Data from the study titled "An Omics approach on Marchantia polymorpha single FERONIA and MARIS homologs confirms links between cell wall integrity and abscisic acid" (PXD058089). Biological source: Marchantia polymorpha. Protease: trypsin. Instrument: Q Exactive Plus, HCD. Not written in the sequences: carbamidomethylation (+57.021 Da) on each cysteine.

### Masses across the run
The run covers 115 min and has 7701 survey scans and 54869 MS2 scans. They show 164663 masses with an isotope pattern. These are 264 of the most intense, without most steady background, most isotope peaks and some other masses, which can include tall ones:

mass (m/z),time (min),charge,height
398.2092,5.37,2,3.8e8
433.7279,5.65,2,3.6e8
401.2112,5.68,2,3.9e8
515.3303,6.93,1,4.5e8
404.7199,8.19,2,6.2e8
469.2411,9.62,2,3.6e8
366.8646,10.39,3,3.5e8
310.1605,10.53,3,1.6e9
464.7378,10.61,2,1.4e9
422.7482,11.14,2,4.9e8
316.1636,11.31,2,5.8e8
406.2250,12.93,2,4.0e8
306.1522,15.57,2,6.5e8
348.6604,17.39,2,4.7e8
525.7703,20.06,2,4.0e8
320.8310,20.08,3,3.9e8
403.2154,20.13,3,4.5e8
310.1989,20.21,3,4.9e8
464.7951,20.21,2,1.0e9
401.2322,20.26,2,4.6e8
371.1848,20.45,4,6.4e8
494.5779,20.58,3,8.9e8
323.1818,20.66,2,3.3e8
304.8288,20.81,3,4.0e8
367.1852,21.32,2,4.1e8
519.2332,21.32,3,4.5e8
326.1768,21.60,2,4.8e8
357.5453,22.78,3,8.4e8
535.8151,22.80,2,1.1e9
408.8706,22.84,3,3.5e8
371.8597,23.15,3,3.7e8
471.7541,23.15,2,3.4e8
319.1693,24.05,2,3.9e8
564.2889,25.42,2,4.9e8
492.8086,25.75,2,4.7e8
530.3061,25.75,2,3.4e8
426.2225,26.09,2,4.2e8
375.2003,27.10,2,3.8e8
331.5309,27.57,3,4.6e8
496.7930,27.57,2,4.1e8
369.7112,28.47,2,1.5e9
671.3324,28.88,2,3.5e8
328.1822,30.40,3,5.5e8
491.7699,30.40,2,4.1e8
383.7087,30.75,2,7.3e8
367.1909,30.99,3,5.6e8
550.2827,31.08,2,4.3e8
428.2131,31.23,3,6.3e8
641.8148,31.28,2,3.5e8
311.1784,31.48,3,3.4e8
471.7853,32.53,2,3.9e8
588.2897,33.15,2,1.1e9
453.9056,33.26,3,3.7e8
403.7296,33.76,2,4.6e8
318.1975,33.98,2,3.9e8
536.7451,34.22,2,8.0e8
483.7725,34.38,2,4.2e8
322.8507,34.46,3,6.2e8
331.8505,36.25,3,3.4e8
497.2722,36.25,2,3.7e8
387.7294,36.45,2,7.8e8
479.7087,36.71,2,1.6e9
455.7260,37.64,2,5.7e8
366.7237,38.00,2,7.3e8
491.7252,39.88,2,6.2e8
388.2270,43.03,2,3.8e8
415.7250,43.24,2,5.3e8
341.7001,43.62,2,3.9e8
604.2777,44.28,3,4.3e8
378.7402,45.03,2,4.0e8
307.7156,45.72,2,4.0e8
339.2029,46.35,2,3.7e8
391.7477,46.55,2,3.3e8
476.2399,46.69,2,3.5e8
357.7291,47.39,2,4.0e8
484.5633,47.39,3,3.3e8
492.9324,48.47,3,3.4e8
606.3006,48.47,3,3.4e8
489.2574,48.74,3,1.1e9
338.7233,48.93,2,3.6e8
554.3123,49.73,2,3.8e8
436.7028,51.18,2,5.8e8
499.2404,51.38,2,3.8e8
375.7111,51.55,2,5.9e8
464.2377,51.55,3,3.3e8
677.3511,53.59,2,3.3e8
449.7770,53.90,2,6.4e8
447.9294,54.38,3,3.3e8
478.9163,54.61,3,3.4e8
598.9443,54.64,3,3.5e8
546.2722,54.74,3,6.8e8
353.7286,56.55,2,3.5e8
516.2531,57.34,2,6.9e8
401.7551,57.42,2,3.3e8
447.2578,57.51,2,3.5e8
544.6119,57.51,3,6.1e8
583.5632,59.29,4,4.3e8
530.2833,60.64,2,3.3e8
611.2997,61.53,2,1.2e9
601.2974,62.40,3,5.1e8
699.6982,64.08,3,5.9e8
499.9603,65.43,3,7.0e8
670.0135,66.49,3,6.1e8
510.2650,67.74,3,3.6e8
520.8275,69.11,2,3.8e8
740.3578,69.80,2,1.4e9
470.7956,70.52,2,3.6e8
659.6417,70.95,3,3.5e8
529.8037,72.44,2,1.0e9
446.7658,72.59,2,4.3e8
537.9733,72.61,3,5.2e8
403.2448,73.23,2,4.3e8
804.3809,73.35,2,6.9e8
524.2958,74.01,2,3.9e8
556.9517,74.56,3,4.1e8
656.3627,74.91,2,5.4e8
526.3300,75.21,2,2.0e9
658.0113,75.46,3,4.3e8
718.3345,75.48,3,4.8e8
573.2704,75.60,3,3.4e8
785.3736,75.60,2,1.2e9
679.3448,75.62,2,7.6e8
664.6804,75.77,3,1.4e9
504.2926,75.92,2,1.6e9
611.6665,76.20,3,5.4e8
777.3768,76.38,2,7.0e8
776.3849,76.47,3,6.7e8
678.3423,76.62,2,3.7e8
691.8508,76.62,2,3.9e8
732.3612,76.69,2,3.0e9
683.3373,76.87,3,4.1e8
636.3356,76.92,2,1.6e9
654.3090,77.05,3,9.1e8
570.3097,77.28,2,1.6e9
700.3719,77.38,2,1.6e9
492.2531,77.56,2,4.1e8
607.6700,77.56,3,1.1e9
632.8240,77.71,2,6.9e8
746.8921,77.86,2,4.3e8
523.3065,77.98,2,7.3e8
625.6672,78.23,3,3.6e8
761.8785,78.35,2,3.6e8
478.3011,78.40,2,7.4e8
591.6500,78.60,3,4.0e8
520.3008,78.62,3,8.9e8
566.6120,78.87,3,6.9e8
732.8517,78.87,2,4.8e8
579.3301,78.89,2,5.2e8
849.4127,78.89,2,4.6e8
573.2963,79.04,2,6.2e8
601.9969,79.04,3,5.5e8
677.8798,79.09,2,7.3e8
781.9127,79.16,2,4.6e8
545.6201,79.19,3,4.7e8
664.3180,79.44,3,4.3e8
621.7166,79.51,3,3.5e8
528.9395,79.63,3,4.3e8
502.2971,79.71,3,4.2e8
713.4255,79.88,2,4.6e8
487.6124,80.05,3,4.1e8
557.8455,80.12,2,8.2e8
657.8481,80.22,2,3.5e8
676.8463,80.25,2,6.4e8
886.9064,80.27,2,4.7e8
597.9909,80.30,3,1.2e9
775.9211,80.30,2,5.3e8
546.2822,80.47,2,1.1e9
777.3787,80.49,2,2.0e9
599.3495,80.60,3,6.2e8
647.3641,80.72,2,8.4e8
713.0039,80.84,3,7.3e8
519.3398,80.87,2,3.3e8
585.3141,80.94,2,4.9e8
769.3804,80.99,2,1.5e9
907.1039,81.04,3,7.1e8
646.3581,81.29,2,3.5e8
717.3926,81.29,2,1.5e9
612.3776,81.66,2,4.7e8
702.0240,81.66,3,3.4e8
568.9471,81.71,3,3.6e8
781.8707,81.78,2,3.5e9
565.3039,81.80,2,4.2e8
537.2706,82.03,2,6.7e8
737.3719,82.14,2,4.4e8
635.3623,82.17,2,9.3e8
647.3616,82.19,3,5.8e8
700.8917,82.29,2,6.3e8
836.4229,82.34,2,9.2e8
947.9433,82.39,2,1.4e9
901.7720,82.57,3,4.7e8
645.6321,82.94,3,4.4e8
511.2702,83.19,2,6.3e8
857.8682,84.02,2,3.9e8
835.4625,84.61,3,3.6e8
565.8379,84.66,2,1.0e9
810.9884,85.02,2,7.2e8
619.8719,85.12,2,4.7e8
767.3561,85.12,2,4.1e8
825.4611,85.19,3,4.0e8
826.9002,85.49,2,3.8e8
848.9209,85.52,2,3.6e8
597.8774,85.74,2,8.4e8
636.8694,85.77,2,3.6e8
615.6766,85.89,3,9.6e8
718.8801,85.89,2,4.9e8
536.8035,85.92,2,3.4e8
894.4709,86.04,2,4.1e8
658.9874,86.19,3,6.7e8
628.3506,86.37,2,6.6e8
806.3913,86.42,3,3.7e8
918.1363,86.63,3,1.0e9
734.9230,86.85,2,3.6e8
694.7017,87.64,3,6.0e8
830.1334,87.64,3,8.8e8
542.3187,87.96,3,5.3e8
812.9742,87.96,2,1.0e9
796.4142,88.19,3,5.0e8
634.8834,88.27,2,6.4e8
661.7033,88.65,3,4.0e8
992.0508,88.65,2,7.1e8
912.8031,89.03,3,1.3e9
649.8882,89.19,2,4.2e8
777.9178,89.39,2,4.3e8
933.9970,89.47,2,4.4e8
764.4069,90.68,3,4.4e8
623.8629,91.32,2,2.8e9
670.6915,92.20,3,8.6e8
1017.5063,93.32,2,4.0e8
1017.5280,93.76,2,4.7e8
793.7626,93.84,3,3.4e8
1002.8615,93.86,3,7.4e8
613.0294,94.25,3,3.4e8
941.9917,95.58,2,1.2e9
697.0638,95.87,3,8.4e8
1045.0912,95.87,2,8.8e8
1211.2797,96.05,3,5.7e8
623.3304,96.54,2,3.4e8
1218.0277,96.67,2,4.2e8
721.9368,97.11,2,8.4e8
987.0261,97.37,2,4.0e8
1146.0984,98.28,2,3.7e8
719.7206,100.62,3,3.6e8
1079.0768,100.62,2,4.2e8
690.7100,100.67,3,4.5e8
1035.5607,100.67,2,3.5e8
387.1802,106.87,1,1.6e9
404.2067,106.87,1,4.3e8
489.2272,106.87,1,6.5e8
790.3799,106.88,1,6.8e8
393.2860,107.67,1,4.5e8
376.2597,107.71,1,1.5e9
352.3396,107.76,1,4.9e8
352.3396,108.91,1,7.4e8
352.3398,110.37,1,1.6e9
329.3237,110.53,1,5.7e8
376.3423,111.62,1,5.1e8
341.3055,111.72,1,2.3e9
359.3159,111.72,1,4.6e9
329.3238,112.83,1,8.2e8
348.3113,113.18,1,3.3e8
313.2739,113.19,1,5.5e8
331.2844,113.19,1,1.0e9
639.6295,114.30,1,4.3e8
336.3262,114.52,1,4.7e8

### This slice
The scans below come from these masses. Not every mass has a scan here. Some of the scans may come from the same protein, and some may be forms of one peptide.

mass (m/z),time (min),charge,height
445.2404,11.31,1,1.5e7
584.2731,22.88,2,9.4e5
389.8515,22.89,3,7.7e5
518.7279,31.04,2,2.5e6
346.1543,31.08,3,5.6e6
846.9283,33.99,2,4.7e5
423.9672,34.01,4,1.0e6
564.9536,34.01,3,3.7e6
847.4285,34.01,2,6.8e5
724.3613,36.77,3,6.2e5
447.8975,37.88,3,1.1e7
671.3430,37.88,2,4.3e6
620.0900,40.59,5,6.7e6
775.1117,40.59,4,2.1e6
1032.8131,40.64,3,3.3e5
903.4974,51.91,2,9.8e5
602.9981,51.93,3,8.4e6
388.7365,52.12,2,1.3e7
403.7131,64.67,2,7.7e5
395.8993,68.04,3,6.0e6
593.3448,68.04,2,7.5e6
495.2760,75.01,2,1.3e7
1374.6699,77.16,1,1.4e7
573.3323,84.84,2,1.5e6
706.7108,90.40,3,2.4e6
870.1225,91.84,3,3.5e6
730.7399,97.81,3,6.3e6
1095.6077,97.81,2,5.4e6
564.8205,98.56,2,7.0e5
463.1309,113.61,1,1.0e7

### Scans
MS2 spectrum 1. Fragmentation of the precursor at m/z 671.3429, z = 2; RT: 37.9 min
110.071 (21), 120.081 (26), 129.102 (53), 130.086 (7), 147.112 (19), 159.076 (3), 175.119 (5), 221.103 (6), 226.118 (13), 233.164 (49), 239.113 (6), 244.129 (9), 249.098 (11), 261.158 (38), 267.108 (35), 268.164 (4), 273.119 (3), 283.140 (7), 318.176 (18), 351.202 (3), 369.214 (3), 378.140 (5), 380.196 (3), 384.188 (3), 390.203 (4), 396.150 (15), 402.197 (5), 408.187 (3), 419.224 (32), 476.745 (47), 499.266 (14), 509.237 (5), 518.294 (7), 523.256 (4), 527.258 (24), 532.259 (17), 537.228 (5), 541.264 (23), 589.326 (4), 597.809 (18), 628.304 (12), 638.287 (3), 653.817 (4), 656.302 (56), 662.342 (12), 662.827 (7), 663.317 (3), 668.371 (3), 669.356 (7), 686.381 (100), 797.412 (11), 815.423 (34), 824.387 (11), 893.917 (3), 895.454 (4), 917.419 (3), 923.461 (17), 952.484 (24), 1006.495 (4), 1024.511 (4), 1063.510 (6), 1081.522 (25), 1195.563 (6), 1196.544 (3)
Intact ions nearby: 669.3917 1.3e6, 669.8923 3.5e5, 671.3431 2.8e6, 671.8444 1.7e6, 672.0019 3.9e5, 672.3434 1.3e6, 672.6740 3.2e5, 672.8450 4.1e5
Peptide candidates:
* FLEHEPAVTGNK: firm, 99%
Source protein: Uncharacterized protein (AXG93_2265s1120, A0A176WDM4)
Fragment assignments: imm H at 110.071; imm F at 120.081; y1-H2O at 129.102; y1-NH3 at 130.086; y1 at 147.112; int(TG) at 159.076; a2 at 233.164; int(EH-CO) at 239.113; y2-NH3 at 244.129; int(EH-H2O) at 249.098; b2 at 261.158; int(EH) at 267.108; int(PAV) at 268.164; int(TGN) at 273.119; y3 at 318.176; int(PAVT) at 369.214; int(EHE-H2O) at 378.140; b3 at 390.203; int(EHE) at 396.150; y4-NH3 at 402.197; y4 at 419.224; y9++ at 476.745; a4 at 499.266; int(LEHE) at 509.237; y5 at 518.294; b4 at 527.258; b10-H2O++ at 532.259; b10++ at 541.264; y6 at 589.326; y11++ at 597.809; a5 at 628.304; b5-H2O at 638.287; b5 at 656.302; parent-H2O++ at 662.342; parent-NH3++ at 662.827; y7-H2O at 668.371; y7-NH3 at 669.356; y7 at 686.381; y8-H2O at 797.412; y8 at 815.423; b7 at 824.387; b8 at 923.461; y9 at 952.484; b9-H2O at 1006.495; b9 at 1024.511; b10-H2O at 1063.510; b10 at 1081.522; b11 at 1195.563

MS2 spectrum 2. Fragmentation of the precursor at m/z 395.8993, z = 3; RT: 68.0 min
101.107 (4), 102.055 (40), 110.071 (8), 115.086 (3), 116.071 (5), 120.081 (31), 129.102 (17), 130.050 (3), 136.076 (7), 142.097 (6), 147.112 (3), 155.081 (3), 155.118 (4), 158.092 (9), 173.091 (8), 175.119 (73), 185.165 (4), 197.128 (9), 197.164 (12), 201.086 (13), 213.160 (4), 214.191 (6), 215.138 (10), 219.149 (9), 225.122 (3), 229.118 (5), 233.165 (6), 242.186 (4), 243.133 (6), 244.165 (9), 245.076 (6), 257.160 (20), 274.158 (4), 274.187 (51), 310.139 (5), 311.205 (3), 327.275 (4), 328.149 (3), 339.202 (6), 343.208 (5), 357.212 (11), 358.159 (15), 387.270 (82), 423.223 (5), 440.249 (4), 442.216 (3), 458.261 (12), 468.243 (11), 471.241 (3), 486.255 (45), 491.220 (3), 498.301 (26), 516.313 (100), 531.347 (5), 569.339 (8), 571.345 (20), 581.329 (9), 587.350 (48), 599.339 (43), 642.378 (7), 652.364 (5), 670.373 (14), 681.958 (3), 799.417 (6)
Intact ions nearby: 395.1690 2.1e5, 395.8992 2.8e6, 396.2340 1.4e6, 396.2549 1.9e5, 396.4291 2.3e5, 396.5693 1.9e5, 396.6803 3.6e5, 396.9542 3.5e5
Peptide candidates:
* KLDELAEIVR: firm, 99%
Source protein: Uncharacterized protein (AXG93_2265s1120, A0A176WDM4)
Fragment assignments: a1 at 101.107; imm E at 102.055; y1-NH3 at 158.092; int(AE-CO) at 173.091; y1 at 175.119; int(IV-CO) at 185.165; int(AE) at 201.086; int(IV) at 213.160; a2 at 214.191; int(EL-CO) at 215.138; int(EL-H2O) at 225.122; int(LD) at 229.118; b2 at 242.186; int(EL) at 243.133; int(DE) at 245.076; y2-NH3 at 257.160; y2 at 274.187; b3-H2O at 339.202; b3 at 357.212; int(LDE) at 358.159; y3 at 387.270; a4 at 458.261; b4-H2O at 468.243; int(LDEL) at 471.241; b4 at 486.255; y4-H2O at 498.301; y4 at 516.313; y5-H2O at 569.339; a5 at 571.345; b5-H2O at 581.329; y5 at 587.350; b5 at 599.339; a6 at 642.378; b6-H2O at 652.364; b6 at 670.373; b7 at 799.417

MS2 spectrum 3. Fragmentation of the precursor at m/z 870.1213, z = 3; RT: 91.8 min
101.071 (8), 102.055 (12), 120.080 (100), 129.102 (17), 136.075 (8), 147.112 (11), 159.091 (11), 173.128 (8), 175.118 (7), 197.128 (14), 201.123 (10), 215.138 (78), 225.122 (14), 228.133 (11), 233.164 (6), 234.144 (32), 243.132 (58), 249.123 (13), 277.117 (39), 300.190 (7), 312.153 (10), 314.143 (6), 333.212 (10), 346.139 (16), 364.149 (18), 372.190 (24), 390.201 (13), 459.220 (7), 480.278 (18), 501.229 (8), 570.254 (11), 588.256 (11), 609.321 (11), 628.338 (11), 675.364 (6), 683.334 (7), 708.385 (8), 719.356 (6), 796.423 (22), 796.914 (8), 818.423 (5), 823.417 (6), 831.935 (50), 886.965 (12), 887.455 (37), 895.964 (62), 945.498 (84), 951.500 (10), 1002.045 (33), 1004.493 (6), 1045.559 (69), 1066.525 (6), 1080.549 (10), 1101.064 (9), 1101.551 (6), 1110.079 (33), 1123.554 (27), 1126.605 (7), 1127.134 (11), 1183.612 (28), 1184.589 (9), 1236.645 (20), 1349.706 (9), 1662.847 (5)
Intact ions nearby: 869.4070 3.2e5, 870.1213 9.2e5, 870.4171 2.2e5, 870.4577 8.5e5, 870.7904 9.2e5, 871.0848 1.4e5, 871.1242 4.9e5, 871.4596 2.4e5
Peptide candidates:
* ELFESLVQANQILGDKDVEFVSK: firm, 99%
Source protein: Uncharacterized protein (AXG93_2294s1120, A0A176WEP4)
Fragment assignments: imm Q at 101.071; a1 at 102.055; imm F at 120.080; y1-H2O at 129.102; y1 at 147.112; int(SL-CO) at 173.128; int(SL) at 201.123; a2 at 215.138; b2-H2O at 225.122; int(VQ) at 228.133; y2 at 234.144; b2 at 243.132; int(FE-CO) at 249.123; int(FE) at 277.117; int(SLV) at 300.190; int(QAN) at 314.143; y3 at 333.212; int(FES-H2O) at 346.139; int(FES) at 364.149; b3-H2O at 372.190; b3 at 390.201; y4 at 480.278; b4-H2O at 501.229; b5-H2O at 588.256; y5 at 609.321; y12++ at 675.364; y6 at 708.385; b6 at 719.356; y14++ at 796.423; b7 at 818.423; y7 at 823.417; y15++ at 831.935; y16-H2O++ at 886.965; y16-NH3++ at 887.455; y16++ at 895.964; y17++ at 945.498; y8 at 951.500; y18++ at 1002.045; y19++ at 1045.559; y9 at 1066.525; y20-H2O++ at 1101.064; y20-NH3++ at 1101.551; y20++ at 1110.079; y10 at 1123.554; y21++ at 1183.612; y11 at 1236.645; y12 at 1349.706; y15 at 1662.847

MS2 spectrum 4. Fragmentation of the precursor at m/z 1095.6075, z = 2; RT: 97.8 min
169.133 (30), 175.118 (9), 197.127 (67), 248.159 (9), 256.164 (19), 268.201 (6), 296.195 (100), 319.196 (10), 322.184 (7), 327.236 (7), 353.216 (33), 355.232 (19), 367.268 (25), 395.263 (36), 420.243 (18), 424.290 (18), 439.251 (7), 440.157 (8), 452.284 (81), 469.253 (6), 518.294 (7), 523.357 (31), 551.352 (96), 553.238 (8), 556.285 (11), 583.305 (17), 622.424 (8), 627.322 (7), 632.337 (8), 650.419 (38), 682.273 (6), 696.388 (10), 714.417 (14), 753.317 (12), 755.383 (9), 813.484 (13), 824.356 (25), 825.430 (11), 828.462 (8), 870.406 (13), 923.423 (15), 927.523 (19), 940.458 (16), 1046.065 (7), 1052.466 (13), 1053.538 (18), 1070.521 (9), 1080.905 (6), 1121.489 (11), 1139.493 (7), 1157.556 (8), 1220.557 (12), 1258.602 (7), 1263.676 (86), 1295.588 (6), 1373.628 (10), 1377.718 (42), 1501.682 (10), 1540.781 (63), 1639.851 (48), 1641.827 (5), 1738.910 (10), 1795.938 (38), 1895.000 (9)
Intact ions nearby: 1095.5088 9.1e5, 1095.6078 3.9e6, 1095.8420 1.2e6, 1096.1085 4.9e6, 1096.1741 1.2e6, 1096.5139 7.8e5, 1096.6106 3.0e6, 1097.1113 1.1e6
Peptide candidates:
* VPVVGVVYNPILDELYTATK: firm, 99%
Source protein: Inositol-1-monophosphatase (Mp_1g28700, A0AAF6AVB5)
Fragment assignments: a2 at 169.133; b2 at 197.127; y2 at 248.159; int(VVG) at 256.164; a3 at 268.201; b3 at 296.195; y3 at 319.196; int(PVVG) at 353.216; int(VVGV) at 355.232; a4 at 367.268; b4 at 395.263; y4 at 420.243; a5 at 424.290; int(PILD) at 439.251; b5 at 452.284; a6 at 523.357; b6 at 551.352; y5 at 583.305; a7 at 622.424; y11++ at 632.337; b7 at 650.419; y6 at 696.388; b8 at 813.484; y7 at 825.430; y8-NH3 at 923.423; b9 at 927.523; y8 at 940.458; y19++ at 1046.065; y9 at 1053.538; y11 at 1263.676; y12 at 1377.718; y13 at 1540.781; y14 at 1639.851; y15 at 1738.910; y16 at 1795.938; y17 at 1895.000

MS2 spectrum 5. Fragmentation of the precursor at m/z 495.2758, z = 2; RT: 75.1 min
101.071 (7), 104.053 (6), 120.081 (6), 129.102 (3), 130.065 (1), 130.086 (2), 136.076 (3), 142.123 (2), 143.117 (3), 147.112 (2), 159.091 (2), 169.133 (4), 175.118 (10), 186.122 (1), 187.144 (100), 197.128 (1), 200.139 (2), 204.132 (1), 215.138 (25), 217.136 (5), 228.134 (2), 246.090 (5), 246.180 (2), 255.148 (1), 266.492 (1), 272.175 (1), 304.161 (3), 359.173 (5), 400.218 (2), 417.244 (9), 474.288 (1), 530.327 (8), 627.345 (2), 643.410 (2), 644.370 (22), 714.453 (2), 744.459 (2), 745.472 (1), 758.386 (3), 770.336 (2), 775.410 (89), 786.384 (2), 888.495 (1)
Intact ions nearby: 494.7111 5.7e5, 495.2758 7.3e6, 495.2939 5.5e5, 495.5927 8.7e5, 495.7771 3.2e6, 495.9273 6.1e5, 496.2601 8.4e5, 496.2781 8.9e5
Peptide candidates:
* TIMNILER: firm, 99%
Source protein: ornithine carbamoyltransferase (AXG93_2852s1150, A0A176WMB9)
Fragment assignments: imm M at 104.053; y1 at 175.118; a2 at 187.144; b2-H2O at 197.128; int(NI-CO) at 200.139; b2 at 215.138; int(NI) at 228.134; int(MN) at 246.090; y2 at 304.161; int(IMN) at 359.173; y3-NH3 at 400.218; y3 at 417.244; y4 at 530.327; y5-NH3 at 627.345; y5 at 644.370; y6-NH3 at 758.386; y6 at 775.410; y7 at 888.495

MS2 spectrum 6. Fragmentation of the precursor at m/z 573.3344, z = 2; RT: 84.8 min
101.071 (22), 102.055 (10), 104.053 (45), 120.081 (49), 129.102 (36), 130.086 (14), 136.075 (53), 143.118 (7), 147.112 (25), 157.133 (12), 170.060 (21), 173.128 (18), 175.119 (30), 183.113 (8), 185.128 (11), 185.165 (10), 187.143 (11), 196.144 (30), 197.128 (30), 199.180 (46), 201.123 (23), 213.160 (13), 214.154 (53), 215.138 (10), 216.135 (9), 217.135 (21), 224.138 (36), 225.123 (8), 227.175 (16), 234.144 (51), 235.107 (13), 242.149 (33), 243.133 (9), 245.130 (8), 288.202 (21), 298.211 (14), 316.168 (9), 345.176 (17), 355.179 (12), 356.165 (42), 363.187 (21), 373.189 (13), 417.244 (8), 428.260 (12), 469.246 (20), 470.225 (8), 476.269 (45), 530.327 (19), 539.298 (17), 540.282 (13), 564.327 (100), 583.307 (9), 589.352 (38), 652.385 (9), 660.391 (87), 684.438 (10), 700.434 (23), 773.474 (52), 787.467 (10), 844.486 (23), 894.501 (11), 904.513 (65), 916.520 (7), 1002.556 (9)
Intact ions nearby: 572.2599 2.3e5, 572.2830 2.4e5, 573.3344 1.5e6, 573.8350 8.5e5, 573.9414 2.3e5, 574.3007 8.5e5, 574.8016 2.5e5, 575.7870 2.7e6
Peptide candidates:
* QLMLAILESK: firm, 99%
Source protein: Uncharacterized protein (AXG93_2265s1120, A0A176WDM4)
Fragment assignments: a1 at 101.071; imm E at 102.055; imm M at 104.053; y1-H2O at 129.102; y1-NH3 at 130.086; y1 at 147.112; int(LA-CO) at 157.133; int(LA) at 185.128; int(IL-CO) at 199.180; a2 at 214.154; int(LE-CO) at 215.138; y2-H2O at 216.135; int(LM-CO) at 217.135; b2-H2O at 224.138; b2-NH3 at 225.123; int(IL) at 227.175; y2 at 234.144; b2 at 242.149; int(LE) at 243.133; int(LM) at 245.130; int(LAI) at 298.211; int(MLA) at 316.168; y3-H2O at 345.176; b3-H2O at 355.179; b3-NH3 at 356.165; y3 at 363.187; b3 at 373.189; b4-NH3 at 469.246; y4 at 476.269; b5-H2O at 539.298; b5-NH3 at 540.282; parent-H2O++ at 564.327; y5 at 589.352; b6-H2O at 652.385; y6 at 660.391; y7 at 773.474; b8-H2O at 894.501; y8 at 904.513

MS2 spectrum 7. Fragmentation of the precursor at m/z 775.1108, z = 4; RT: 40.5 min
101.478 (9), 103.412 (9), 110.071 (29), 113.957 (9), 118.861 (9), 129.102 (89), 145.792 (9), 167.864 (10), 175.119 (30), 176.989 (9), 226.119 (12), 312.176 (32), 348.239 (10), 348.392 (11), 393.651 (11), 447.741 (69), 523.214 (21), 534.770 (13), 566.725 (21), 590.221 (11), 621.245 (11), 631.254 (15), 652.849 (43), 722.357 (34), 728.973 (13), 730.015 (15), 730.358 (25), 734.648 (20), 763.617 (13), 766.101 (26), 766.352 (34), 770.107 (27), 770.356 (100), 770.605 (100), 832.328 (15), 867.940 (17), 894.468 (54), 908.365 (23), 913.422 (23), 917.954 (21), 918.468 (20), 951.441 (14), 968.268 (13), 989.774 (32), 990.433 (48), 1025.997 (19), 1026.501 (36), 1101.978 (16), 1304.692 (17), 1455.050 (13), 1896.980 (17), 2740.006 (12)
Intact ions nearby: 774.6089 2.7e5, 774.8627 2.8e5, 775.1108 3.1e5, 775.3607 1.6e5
Peptide candidates:
* KDDFDSAEHSETGDEKPALEPVKEEHR isolated at M+2: good, 90%
Source protein: Uncharacterized protein (AXG93_2265s1120, A0A176WDM4)
Fragment assignments: imm H at 110.071; y1 at 175.119; b2-H2O at 226.119; y2 at 312.176; y7++ at 447.741; b9++ at 523.214; b10++ at 566.725; b5 at 621.245; b11++ at 631.254; y11++ at 652.849; y19+++ at 730.015; b20+++ at 734.648; parent-H2O++++ at 770.107; parent-NH3++++ at 770.356; parent-NH3++++ 13C at 770.605; b15++ at 832.328; y7 at 894.468; b8 at 908.365; y16++ at 917.954; y25+++ at 951.441; y26+++ at 989.774; y18++ at 1025.997; y18++ 13C at 1026.501; y11 at 1304.692

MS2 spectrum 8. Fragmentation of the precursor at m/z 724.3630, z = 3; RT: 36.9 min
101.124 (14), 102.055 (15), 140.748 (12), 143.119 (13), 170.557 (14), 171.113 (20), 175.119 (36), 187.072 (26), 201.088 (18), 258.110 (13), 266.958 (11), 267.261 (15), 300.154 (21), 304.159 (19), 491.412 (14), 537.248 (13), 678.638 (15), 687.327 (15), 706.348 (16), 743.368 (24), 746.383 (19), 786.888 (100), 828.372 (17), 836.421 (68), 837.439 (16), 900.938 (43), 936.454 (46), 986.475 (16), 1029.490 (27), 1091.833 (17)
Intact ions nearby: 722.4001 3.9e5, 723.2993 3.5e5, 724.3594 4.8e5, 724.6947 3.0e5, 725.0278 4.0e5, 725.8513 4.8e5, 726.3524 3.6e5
Peptide candidates:
* LGEAEVSTGQTLHSGADQSKR: good, 90%
Source protein: Uncharacterized protein (AXG93_3751s1080, A0A176W199)
Fragment assignments: imm E at 102.055; a2 at 143.119; b2 at 171.113; y1 at 175.119; int(GE) at 187.072; int(EA) at 201.088; b3 at 300.154; y14++ at 743.368; y15++ at 786.888; y16++ at 836.421; y17++ at 900.938; y18++ at 936.454; y20++ at 1029.490

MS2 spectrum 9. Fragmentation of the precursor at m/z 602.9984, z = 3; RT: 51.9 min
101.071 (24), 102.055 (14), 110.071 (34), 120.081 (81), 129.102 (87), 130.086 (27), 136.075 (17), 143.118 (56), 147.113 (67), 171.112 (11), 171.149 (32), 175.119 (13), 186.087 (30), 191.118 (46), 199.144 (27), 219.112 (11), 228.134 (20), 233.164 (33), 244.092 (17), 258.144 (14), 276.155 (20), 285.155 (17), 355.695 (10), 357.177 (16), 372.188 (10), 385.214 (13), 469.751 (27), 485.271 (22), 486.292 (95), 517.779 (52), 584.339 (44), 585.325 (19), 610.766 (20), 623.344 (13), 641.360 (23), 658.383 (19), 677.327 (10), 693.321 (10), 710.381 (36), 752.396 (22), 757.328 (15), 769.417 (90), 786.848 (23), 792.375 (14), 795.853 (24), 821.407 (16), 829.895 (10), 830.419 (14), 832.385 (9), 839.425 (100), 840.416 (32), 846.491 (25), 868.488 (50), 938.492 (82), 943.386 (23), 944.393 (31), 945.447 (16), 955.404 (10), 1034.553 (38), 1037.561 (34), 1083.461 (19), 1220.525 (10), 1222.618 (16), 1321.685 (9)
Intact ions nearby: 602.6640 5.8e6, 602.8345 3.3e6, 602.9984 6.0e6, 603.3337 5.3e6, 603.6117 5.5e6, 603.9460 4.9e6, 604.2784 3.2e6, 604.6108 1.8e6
Peptide candidates:
* KNEIVGQVVESHPLEK isolated at M+1: firm, 99%
Source protein: Uncharacterized protein (AXG93_2265s1120, A0A176WDM4)
Fragment assignments: imm Q at 101.071; imm E at 102.055; imm H at 110.071; y1-H2O at 129.102; y1-NH3 at 130.086; y1 at 147.113; int(VV-CO) at 171.149; int(GQ) at 186.087; int(VV) at 199.144; int(QV) at 228.134; int(NE) at 244.092; y2-H2O at 258.144; y2 at 276.155; int(VGQ) at 285.155; y6++ at 355.695; int(NEI) at 357.177; b3 at 372.188; b7++ at 385.214; y8++ at 469.751; b4 at 485.271; y4 at 486.292; b5 at 584.339; y5 at 623.344; b6 at 641.360; y6 at 710.381; b7-NH3 at 752.396; b7 at 769.417; y7-H2O at 821.407; y7 at 839.425; b8 at 868.488; y8 at 938.492; y9 at 1037.561

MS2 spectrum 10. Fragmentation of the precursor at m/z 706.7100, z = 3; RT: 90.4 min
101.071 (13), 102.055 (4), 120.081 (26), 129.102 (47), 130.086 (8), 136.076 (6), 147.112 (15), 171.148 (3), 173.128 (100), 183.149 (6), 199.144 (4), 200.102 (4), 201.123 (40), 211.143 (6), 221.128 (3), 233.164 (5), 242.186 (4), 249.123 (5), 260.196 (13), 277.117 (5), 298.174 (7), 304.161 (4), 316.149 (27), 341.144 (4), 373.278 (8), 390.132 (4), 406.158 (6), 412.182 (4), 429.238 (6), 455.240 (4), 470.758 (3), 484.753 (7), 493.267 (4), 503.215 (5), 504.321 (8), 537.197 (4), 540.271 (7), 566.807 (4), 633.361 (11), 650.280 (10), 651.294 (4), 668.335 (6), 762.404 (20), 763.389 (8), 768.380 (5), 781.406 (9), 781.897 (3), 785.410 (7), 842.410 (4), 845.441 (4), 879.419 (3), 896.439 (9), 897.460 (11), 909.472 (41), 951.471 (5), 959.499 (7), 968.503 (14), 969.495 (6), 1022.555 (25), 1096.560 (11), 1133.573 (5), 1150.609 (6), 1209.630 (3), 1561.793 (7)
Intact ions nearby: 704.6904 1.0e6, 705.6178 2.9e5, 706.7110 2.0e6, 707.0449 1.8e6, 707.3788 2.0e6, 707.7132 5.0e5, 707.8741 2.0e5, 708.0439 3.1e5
Peptide candidates:
* SLDLKPENAQLFEEMLIK: firm, 99%
Source protein: EF-hand domain-containing protein (AXG93_167s1070, A0A176WQM3)
Fragment assignments: imm Q at 101.071; imm E at 102.055; imm F at 120.081; y1-H2O at 129.102; y1-NH3 at 130.086; y1 at 147.112; a2 at 173.128; int(AQ) at 200.102; b2 at 201.123; y2-H2O at 242.186; int(FE-CO) at 249.123; y2 at 260.196; int(FE) at 277.117; b3 at 316.149; int(PEN) at 341.144; y3 at 373.278; int(EEM) at 390.132; int(FEE) at 406.158; int(PENA) at 412.182; b4 at 429.238; y7++ at 455.240; b9++ at 484.753; int(EEML) at 503.215; y4 at 504.321; int(FEEM) at 537.197; b10-NH3++ at 540.271; y9-H2O++ at 566.807; y5 at 633.361; y6 at 762.404; y13++ at 781.406; y14++ at 845.441; b8 at 897.460; y7 at 909.472; b9-NH3 at 951.471; y16++ at 959.499; b9 at 968.503; y8 at 1022.555; b10 at 1096.560; y9-NH3 at 1133.573; y9 at 1150.609; b11 at 1209.630; y13 at 1561.793

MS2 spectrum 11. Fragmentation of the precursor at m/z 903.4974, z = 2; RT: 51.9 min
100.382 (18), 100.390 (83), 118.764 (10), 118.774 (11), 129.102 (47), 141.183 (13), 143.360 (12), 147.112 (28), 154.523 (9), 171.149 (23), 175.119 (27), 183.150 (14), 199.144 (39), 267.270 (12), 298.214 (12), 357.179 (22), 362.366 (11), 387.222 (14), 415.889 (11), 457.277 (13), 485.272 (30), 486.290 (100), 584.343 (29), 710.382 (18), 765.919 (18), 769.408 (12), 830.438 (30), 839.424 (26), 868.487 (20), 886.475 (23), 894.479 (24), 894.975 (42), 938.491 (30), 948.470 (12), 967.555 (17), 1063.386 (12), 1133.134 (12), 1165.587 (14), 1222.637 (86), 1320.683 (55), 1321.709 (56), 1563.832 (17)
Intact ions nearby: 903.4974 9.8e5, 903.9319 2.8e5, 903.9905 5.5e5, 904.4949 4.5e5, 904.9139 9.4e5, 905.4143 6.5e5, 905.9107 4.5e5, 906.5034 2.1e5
Peptide candidates:
* KNEIVGQVVESHPLEK: good, 90%
Source protein: Uncharacterized protein (AXG93_2265s1120, A0A176WDM4)
Fragment assignments: y1-H2O at 129.102; y1 at 147.112; int(VV-CO) at 171.149; int(VV) at 199.144; int(NEI) at 357.179; a4 at 457.277; b4 at 485.272; y4 at 486.290; b5 at 584.343; y6 at 710.382; b14++ at 765.919; b15++ at 830.438; y7 at 839.424; b8 at 868.487; parent-H2O++ at 894.479; parent-NH3++ at 894.975; y8 at 938.491; b9 at 967.555; y11 at 1222.637; b12 at 1320.683; y12 at 1321.709; y14 at 1563.832

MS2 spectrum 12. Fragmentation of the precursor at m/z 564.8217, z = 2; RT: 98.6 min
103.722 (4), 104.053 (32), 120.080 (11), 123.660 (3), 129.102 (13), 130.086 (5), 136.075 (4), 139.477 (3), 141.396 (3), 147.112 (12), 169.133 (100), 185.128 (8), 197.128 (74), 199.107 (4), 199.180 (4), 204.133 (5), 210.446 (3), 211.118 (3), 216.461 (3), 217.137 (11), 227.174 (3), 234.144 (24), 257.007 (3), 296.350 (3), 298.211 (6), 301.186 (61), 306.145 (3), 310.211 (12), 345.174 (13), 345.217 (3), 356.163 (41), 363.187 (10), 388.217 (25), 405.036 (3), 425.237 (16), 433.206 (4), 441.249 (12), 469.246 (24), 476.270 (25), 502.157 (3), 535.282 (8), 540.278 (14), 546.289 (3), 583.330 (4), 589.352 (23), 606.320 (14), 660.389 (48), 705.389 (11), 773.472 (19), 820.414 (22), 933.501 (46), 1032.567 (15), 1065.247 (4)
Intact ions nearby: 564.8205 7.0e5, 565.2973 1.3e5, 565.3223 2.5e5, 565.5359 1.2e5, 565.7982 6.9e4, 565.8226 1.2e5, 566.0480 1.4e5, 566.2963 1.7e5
Against scan 6, the neutral mass is about 17.03 Da lighter. Recurring here: scan 6's y1, y2, y3, y4, y5, y6 and y7. Shifted by that mass: scan 6's b3 to 356.163.
Peptide candidates:
* (pyro)-QLMLAILESK: firm, 99%
Source protein: Uncharacterized protein (AXG93_2265s1120, A0A176WDM4)
Fragment assignments: imm M at 104.053; y1-H2O at 129.102; y1-NH3 at 130.086; y1 at 147.112; int(LA) at 185.128; a2 at 197.128; int(IL-CO) at 199.180; int(IL) at 227.174; y2 at 234.144; int(LAI) at 298.211; y3-H2O at 345.174; b3 at 356.163; y3 at 363.187; a4 at 441.249; b4 at 469.246; y4 at 476.270; b5 at 540.278; y5 at 589.352; y6 at 660.389; y7 at 773.472

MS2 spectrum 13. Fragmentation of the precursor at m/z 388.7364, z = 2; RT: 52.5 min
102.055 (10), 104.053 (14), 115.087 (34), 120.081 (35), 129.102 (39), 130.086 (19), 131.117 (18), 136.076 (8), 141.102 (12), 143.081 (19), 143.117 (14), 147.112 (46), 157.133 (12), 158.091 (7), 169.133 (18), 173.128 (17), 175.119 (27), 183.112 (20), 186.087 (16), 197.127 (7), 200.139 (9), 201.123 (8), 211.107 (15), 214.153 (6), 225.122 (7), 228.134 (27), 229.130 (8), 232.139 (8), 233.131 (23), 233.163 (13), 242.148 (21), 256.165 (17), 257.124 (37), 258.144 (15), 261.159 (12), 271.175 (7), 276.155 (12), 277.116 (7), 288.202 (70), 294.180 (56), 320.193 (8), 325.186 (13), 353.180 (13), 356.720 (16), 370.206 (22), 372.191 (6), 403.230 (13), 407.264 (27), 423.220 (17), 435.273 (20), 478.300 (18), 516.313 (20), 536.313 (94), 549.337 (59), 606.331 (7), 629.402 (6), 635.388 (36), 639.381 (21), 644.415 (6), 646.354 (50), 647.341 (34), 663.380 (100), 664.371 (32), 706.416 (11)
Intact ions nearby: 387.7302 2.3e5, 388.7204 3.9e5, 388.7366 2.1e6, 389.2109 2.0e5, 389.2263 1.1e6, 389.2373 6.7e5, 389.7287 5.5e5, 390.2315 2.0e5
Peptide candidates:
* INAALFK: firm, 99%
Source protein: Inositol-1-monophosphatase (Mp_1g28700, A0AAF6AVB5)
Fragment assignments: imm F at 120.081; y1-H2O at 129.102; y1-NH3 at 130.086; y1 at 147.112; a2 at 200.139; b2-NH3 at 211.107; b2 at 228.134; int(AAL) at 256.165; int(NAA) at 257.124; a3 at 271.175; y2 at 294.180; b4-NH3 at 353.180; b4 at 370.206; int(AALF) at 403.230; y3 at 407.264; y4 at 478.300; y5 at 549.337; y6-NH3 at 646.354; y6 at 663.380

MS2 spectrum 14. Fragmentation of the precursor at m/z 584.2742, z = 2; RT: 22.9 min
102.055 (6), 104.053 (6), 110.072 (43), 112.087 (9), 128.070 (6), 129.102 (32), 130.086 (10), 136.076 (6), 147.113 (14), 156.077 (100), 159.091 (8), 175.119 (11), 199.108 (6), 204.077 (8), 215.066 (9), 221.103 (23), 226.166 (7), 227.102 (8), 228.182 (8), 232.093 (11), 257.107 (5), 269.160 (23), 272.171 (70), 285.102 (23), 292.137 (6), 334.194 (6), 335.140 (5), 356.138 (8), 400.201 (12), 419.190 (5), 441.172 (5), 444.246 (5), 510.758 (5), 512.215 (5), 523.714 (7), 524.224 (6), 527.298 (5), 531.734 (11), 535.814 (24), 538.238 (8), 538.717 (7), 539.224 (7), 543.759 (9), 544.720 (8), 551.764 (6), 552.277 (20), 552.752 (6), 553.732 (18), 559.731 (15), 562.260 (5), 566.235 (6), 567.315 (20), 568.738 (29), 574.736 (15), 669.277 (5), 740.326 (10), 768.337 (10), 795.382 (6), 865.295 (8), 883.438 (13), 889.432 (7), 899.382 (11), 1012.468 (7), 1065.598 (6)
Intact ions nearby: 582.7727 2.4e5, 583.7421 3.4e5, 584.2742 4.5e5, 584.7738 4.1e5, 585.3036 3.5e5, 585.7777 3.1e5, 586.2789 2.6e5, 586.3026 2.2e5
Peptide candidates:
* M(ox)HAQNAVMLH: good, 95%
Source protein: ornithine carbamoyltransferase (AXG93_2852s1150, A0A176WMB9)
Fragment assignments: imm M at 104.053; imm H at 110.072; y1 at 156.077; b2-CH4SO at 221.103; a2 at 257.107; y2 at 269.160; b2 at 285.102; b3-CH4SO at 292.137; b6++ at 335.140; b3 at 356.138; y3 at 400.201; y9++ at 510.758; parent-CH4SO++ at 552.277; b6 at 669.277; b7 at 768.337; y7-NH3 at 795.382; y8 at 883.438; b8 at 899.382; b9 at 1012.468

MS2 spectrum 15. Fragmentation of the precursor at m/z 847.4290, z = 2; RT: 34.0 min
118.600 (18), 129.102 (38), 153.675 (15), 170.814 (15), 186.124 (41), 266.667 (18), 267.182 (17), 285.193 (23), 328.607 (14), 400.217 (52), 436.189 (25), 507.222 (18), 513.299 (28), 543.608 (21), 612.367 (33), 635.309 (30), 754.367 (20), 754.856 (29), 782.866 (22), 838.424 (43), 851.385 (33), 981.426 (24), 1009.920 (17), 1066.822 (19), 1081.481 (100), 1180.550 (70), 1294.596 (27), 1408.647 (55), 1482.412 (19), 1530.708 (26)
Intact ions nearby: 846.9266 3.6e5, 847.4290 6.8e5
Peptide candidates:
* GKVDLVTETDKACEK isolated at M+1: firm, 99%
Source protein: Inositol-1-monophosphatase (Mp_1g28700, A0AAF6AVB5)
Fragment assignments: y1-H2O at 129.102; b2 at 186.124; b3-H2O at 267.182; b3 at 285.193; b4 at 400.217; y3 at 436.189; y4 at 507.222; b5 at 513.299; b6 at 612.367; y5 at 635.309; y13++ at 754.367; parent-NH3++ at 838.424; y7 at 851.385; y9 at 1081.481; y10 at 1180.550; y12 at 1408.647

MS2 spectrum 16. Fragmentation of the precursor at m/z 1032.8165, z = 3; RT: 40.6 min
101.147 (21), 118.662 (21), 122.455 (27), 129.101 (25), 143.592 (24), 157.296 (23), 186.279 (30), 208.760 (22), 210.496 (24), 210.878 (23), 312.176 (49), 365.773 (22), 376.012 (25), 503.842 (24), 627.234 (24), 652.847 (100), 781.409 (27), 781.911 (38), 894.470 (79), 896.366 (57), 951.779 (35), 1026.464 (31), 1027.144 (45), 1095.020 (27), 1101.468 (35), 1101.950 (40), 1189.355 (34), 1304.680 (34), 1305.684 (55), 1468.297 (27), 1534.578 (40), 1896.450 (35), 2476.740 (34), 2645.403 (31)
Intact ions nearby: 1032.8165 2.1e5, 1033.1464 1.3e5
Peptide candidates:
* KDDFDSAEHSETGDEKPALEPVKEEHR isolated at M+1: tentative, 60%
Source protein: Uncharacterized protein (AXG93_2265s1120, A0A176WDM4), if the peptide is right
Fragment assignments: y2 at 312.176; y11++ at 652.847; y13++ at 781.409; y13++ 13C at 781.911; y7 at 894.470; b16++ at 896.366; parent-H2O+++ at 1026.464; b20++ at 1101.468; y11 at 1304.680; y11 13C at 1305.684; b14 at 1534.578

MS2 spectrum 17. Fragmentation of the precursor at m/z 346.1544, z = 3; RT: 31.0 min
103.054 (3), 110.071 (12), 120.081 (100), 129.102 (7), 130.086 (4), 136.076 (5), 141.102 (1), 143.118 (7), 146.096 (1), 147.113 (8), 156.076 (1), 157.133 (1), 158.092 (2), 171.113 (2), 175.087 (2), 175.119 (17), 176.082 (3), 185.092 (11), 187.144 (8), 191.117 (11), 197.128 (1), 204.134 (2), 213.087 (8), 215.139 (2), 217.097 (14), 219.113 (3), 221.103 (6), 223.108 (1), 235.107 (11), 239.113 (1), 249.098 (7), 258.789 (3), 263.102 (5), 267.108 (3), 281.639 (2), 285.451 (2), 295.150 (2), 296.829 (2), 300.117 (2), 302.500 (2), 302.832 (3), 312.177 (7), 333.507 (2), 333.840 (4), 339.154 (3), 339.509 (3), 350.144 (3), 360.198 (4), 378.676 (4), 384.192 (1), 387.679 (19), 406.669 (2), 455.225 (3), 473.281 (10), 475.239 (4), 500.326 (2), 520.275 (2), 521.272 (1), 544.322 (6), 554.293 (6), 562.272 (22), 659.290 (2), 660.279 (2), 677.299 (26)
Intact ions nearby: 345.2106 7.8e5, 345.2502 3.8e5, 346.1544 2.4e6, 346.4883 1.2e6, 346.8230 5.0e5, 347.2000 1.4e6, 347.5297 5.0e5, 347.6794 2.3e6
Peptide candidates:
* FDPDSYHR: firm, 99%
Source protein: Uncharacterized protein (AXG93_2294s1120, A0A176WEP4)
Fragment assignments: imm H at 110.071; imm F at 120.081; imm Y at 136.076; y1-NH3 at 158.092; y1 at 175.119; int(DP-CO) at 185.092; int(DP) at 213.087; a2 at 235.107; y6+++ at 258.789; b2 at 263.102; y4++ at 281.639; y2-NH3 at 295.150; int(PDS) at 300.117; y2 at 312.177; y5++ at 339.154; y6-H2O++ at 378.676; y6++ at 387.679; y3 at 475.239; y4 at 562.272; y5-H2O at 659.290; y5-NH3 at 660.279; y5 at 677.299

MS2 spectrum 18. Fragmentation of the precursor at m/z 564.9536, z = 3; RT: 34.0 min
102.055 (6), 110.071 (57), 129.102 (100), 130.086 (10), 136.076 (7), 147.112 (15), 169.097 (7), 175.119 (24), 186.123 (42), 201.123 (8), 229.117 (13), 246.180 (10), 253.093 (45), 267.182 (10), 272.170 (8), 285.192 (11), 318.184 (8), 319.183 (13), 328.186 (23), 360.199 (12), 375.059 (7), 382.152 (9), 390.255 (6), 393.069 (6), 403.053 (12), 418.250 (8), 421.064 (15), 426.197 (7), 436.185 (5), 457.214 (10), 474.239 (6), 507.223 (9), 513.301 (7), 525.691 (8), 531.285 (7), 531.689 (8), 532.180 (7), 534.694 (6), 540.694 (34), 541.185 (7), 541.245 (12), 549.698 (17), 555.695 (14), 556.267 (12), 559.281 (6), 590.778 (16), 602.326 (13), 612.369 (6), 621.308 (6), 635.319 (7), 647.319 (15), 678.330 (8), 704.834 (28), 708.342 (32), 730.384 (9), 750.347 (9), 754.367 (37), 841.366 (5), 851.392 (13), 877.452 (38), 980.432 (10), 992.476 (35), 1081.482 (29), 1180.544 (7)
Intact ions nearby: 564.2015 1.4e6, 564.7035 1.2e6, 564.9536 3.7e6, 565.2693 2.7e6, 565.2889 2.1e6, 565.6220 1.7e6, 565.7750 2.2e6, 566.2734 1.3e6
Peptide candidates:
* GKVDLVTETDKACEK: firm, 99%
Source protein: Inositol-1-monophosphatase (Mp_1g28700, A0AAF6AVB5)
Fragment assignments: imm E at 102.055; y1-H2O at 129.102; y1-NH3 at 130.086; y1 at 147.112; b2-NH3 at 169.097; b2 at 186.123; b3-H2O at 267.182; b3 at 285.192; int(VDL) at 328.186; y7++ at 426.197; y3 at 436.185; y4 at 507.223; b5 at 513.301; y9++ at 541.245; parent-NH3+++ at 559.281; y10++ at 590.778; b6 at 612.369; y5 at 635.319; y11++ at 647.319; y12++ at 704.834; y6 at 750.347; y13++ at 754.367; y7 at 851.392; y8 at 980.432; y9 at 1081.482; y10 at 1180.544

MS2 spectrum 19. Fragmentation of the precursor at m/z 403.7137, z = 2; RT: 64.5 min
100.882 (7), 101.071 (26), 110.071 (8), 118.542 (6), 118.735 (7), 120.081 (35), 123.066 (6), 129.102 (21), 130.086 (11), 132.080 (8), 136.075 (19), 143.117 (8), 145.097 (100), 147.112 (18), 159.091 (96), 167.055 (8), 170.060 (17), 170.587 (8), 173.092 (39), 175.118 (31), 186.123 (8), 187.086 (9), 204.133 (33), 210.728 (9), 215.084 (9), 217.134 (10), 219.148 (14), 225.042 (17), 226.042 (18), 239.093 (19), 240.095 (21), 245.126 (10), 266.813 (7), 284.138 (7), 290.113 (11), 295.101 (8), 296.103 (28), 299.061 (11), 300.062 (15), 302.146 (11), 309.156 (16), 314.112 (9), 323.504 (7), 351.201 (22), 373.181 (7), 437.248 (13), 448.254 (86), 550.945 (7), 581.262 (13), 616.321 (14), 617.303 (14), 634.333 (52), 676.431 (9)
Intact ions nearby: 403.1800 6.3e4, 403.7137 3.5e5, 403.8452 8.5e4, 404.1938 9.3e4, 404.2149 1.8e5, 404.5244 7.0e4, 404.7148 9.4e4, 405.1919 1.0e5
Peptide candidates:
* TAWPFGK: firm, 98%
Source protein: Uncharacterized protein (AXG93_2294s1120, A0A176WEP4)
Fragment assignments: imm F at 120.081; y1-H2O at 129.102; y1-NH3 at 130.086; a2 at 145.097; y1 at 147.112; imm W at 159.091; b2 at 173.092; y2-H2O at 186.123; y2 at 204.133; int(PF-CO) at 217.134; int(PF) at 245.126; int(WP) at 284.138; int(PFG) at 302.146; y5-NH3++ at 309.156; y3 at 351.201; y4 at 448.254; y5-NH3 at 617.303; y5 at 634.333

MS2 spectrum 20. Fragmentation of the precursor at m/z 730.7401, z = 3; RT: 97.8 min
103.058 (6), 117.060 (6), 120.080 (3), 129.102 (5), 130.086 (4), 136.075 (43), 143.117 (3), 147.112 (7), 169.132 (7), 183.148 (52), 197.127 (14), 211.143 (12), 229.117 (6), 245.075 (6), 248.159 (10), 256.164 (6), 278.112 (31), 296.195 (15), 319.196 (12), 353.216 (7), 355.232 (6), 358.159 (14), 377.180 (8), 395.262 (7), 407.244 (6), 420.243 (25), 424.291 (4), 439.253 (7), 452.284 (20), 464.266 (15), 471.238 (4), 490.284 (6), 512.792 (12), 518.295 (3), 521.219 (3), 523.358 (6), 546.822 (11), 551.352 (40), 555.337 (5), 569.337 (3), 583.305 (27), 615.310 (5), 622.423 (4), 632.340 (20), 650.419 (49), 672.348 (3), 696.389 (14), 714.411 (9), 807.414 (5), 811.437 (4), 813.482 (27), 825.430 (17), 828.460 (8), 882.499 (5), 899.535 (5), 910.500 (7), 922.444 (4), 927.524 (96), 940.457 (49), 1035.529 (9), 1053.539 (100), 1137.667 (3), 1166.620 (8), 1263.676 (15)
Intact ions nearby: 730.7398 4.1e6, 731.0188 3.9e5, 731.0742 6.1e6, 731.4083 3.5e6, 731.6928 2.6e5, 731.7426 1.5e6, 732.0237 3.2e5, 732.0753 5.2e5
Same neutral mass as scan 4, at another charge and at about the same time. Shared peaks include scan 4's y4, y5, y6, y7, y8, y9, y11 and y11++.
Peptide candidates:
* VPVVGVVYNPILDELYTATK: good, 95%
Source protein: Inositol-1-monophosphatase (Mp_1g28700, A0AAF6AVB5)
Fragment assignments: y1-H2O at 129.102; y1-NH3 at 130.086; imm Y at 136.075; y1 at 147.112; a2 at 169.132; int(PI-CO) at 183.148; b2 at 197.127; int(PI) at 211.143; int(LD) at 229.117; int(DE) at 245.075; y2 at 248.159; int(VVG) at 256.164; int(YN) at 278.112; b3 at 296.195; y3 at 319.196; int(PVVG) at 353.216; int(VVGV) at 355.232; int(LDE) at 358.159; int(VYN) at 377.180; b4 at 395.262; y4 at 420.243; a5 at 424.291; int(PILD) at 439.253; b5 at 452.284; int(DELY) at 521.219; a6 at 523.358; b6 at 551.352; y5 at 583.305; a7 at 622.423; y11++ at 632.340; b7 at 650.419; y6 at 696.389; y7-H2O at 807.414; b8 at 813.482; y7 at 825.430; a9 at 899.535; b9-NH3 at 910.500; y8-H2O at 922.444; b9 at 927.524; y8 at 940.457; y9-H2O at 1035.529; y9 at 1053.539; b11 at 1137.667; y10 at 1166.620; y11 at 1263.676

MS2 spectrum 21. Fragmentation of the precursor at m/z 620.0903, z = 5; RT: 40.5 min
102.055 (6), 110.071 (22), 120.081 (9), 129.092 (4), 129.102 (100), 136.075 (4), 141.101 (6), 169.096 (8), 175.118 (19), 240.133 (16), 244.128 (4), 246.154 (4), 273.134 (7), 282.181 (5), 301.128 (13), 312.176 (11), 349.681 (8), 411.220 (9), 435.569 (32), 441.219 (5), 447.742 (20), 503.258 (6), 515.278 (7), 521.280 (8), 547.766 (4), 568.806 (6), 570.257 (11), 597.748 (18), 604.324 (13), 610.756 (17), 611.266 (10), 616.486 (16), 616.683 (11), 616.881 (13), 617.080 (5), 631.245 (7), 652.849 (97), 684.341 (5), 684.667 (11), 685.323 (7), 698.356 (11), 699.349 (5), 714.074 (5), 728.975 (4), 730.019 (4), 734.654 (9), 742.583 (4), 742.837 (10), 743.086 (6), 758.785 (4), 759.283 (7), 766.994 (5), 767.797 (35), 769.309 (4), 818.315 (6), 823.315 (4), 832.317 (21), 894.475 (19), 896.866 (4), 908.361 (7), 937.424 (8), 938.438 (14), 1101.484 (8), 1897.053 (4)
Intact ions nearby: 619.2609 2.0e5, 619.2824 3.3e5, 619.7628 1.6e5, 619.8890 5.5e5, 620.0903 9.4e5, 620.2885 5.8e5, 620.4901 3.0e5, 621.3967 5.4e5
Peptide candidates:
* KDDFDSAEHSETGDEKPALEPVKEEHR isolated at M+1: firm, 99%
Source protein: Uncharacterized protein (AXG93_2265s1120, A0A176WDM4)
Fragment assignments: imm E at 102.055; imm H at 110.071; imm F at 120.081; int(PA-CO) at 141.101; int(PA) at 169.096; y1 at 175.118; b2 at 244.128; int(PAL) at 282.181; y2 at 312.176; y5++ at 349.681; int(PALE) at 411.220; y11+++ at 435.569; y3 at 441.219; y7++ at 447.742; y8-H2O++ at 503.258; y13+++ at 521.280; y9++ at 568.806; y4 at 570.257; y10++ at 604.324; parent-NH3^5 at 616.486; parent-NH3^5 13C at 616.683; parent-NH3^5 13C2 at 616.881; parent-NH3^5 13C3 at 617.080; b11++ at 631.245; y11++ at 652.849; y18+++ at 684.341; y5 at 698.356; y19+++ at 730.019; b20+++ at 734.654; b14-H2O++ at 758.785; b14-NH3++ at 759.283; b21+++ at 766.994; b14++ at 767.797; b15-H2O++ at 823.315; b15++ at 832.317; y7 at 894.475; b8 at 908.361; b20++ at 1101.484

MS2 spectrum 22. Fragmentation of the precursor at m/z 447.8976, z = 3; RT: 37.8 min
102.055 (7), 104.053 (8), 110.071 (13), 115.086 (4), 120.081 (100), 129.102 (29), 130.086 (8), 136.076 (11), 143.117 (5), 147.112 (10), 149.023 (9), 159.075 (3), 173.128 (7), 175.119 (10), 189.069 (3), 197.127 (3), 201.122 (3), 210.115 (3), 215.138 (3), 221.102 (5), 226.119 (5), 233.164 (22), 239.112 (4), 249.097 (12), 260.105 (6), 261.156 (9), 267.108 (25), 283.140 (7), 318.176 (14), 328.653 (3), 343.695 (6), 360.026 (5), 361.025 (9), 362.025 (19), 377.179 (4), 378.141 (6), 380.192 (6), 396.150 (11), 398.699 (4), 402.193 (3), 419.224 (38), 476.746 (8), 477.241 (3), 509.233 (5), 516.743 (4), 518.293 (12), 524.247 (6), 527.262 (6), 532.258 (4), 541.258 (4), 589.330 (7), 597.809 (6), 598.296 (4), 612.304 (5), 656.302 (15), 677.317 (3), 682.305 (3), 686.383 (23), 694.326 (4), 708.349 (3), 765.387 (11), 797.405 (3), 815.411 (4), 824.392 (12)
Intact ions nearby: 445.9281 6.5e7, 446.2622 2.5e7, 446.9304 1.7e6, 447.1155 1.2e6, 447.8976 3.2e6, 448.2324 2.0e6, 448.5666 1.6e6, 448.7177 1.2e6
Same neutral mass as scan 1, in a different charge state and at about the same time. Recurring here: that scan's y3, y4, y5, y6, y7, y8, y9++ and y11++.
Peptide candidates:
* FLEHEPAVTGNK: firm, 99%
Source protein: Uncharacterized protein (AXG93_2265s1120, A0A176WDM4)
Fragment assignments: imm E at 102.055; imm H at 110.071; imm F at 120.081; y1-H2O at 129.102; y1-NH3 at 130.086; y1 at 147.112; int(TG) at 159.075; int(VT-CO) at 173.128; int(VT) at 201.122; y4++ at 210.115; a2 at 233.164; int(EH-CO) at 239.112; int(EH-H2O) at 249.097; b2 at 261.156; int(EH) at 267.108; y3 at 318.176; b5++ at 328.653; y7++ at 343.695; b6++ at 377.179; int(EHE-H2O) at 378.141; int(LEH) at 380.192; int(EHE) at 396.150; y4-NH3 at 402.193; y4 at 419.224; y9++ at 476.746; int(LEHE) at 509.233; y5 at 518.293; b4 at 527.262; b10-H2O++ at 532.258; y10++ at 541.258; y6 at 589.330; y11++ at 597.809; b11++ at 598.296; b5 at 656.302; y7 at 686.383; y8-H2O at 797.405; y8 at 815.411; b7 at 824.392

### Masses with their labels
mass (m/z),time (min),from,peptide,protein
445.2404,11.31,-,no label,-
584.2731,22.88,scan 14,M(ox)HAQNAVMLH,ornithine carbamoyltransferase (A0A176WMB9)
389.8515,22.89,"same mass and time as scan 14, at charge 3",M(ox)HAQNAVMLH,ornithine carbamoyltransferase (A0A176WMB9)
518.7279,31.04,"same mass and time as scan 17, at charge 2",FDPDSYHR,Uncharacterized protein (A0A176WEP4)
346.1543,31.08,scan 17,FDPDSYHR,Uncharacterized protein (A0A176WEP4)
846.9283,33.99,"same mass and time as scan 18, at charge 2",GKVDLVTETDKACEK,Inositol-1-monophosphatase (A0AAF6AVB5)
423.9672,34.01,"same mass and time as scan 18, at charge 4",GKVDLVTETDKACEK,Inositol-1-monophosphatase (A0AAF6AVB5)
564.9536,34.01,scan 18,GKVDLVTETDKACEK,Inositol-1-monophosphatase (A0AAF6AVB5)
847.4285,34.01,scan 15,GKVDLVTETDKACEK isolated at M+1,Inositol-1-monophosphatase (A0AAF6AVB5)
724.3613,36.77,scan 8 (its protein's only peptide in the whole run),LGEAEVSTGQTLHSGADQSKR,Uncharacterized protein (A0A176W199) (rests on one peptide)
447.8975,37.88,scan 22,FLEHEPAVTGNK,Uncharacterized protein (A0A176WDM4)
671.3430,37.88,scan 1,FLEHEPAVTGNK,Uncharacterized protein (A0A176WDM4)
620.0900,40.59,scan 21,KDDFDSAEHSETGDEKPALEPVKEEHR isolated at M+1,Uncharacterized protein (A0A176WDM4)
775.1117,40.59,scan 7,KDDFDSAEHSETGDEKPALEPVKEEHR isolated at M+2,Uncharacterized protein (A0A176WDM4)
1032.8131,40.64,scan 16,KDDFDSAEHSETGDEKPALEPVKEEHR isolated at M+1 (uncertain),"Uncharacterized protein (A0A176WDM4), if the peptide is right"
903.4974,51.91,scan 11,KNEIVGQVVESHPLEK,Uncharacterized protein (A0A176WDM4)
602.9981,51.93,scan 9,KNEIVGQVVESHPLEK isolated at M+1,Uncharacterized protein (A0A176WDM4)
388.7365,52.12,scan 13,INAALFK,Inositol-1-monophosphatase (A0AAF6AVB5)
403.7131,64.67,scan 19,TAWPFGK,Uncharacterized protein (A0A176WEP4)
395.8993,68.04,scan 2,KLDELAEIVR,Uncharacterized protein (A0A176WDM4)
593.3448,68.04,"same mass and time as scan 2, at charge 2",KLDELAEIVR,Uncharacterized protein (A0A176WDM4)
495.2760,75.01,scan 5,TIMNILER,ornithine carbamoyltransferase (A0A176WMB9)
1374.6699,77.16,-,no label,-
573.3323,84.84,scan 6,QLMLAILESK,Uncharacterized protein (A0A176WDM4)
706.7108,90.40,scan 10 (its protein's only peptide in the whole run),SLDLKPENAQLFEEMLIK,EF-hand domain-containing protein (A0A176WQM3) (rests on one peptide)
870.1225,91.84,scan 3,ELFESLVQANQILGDKDVEFVSK,Uncharacterized protein (A0A176WEP4)
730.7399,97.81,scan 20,VPVVGVVYNPILDELYTATK,Inositol-1-monophosphatase (A0AAF6AVB5)
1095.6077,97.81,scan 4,VPVVGVVYNPILDELYTATK,Inositol-1-monophosphatase (A0AAF6AVB5)
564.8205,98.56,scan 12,(pyro)-QLMLAILESK,Uncharacterized protein (A0A176WDM4)
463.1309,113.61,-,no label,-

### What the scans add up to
- Scans 1, 2, 6, 7, 9, 11, 12, 21 and 22: 5 peptides of Uncharacterized protein (AXG93_2265s1120, A0A176WDM4). These scans cover residues 165-191, 219-234, 364-373, 462-473 and 498-507 of its 735 residues. Scan 16 may belong here too.
- Scans 3, 17 and 19: 3 peptides of Uncharacterized protein (AXG93_2294s1120, A0A176WEP4). These scans cover residues 152-159, 625-647 and 889-895 of its 1007 residues.
- Scans 4, 13, 15, 18 and 20: 3 peptides of Inositol-1-monophosphatase (Mp_1g28700, A0AAF6AVB5). These scans cover residues 40-54, 119-138 and 182-188 of its 272 residues.
- Scans 5 and 14: 2 peptides of ornithine carbamoyltransferase (AXG93_2852s1150, A0A176WMB9). These scans cover residues 103-110 and 379-388 of its 392 residues.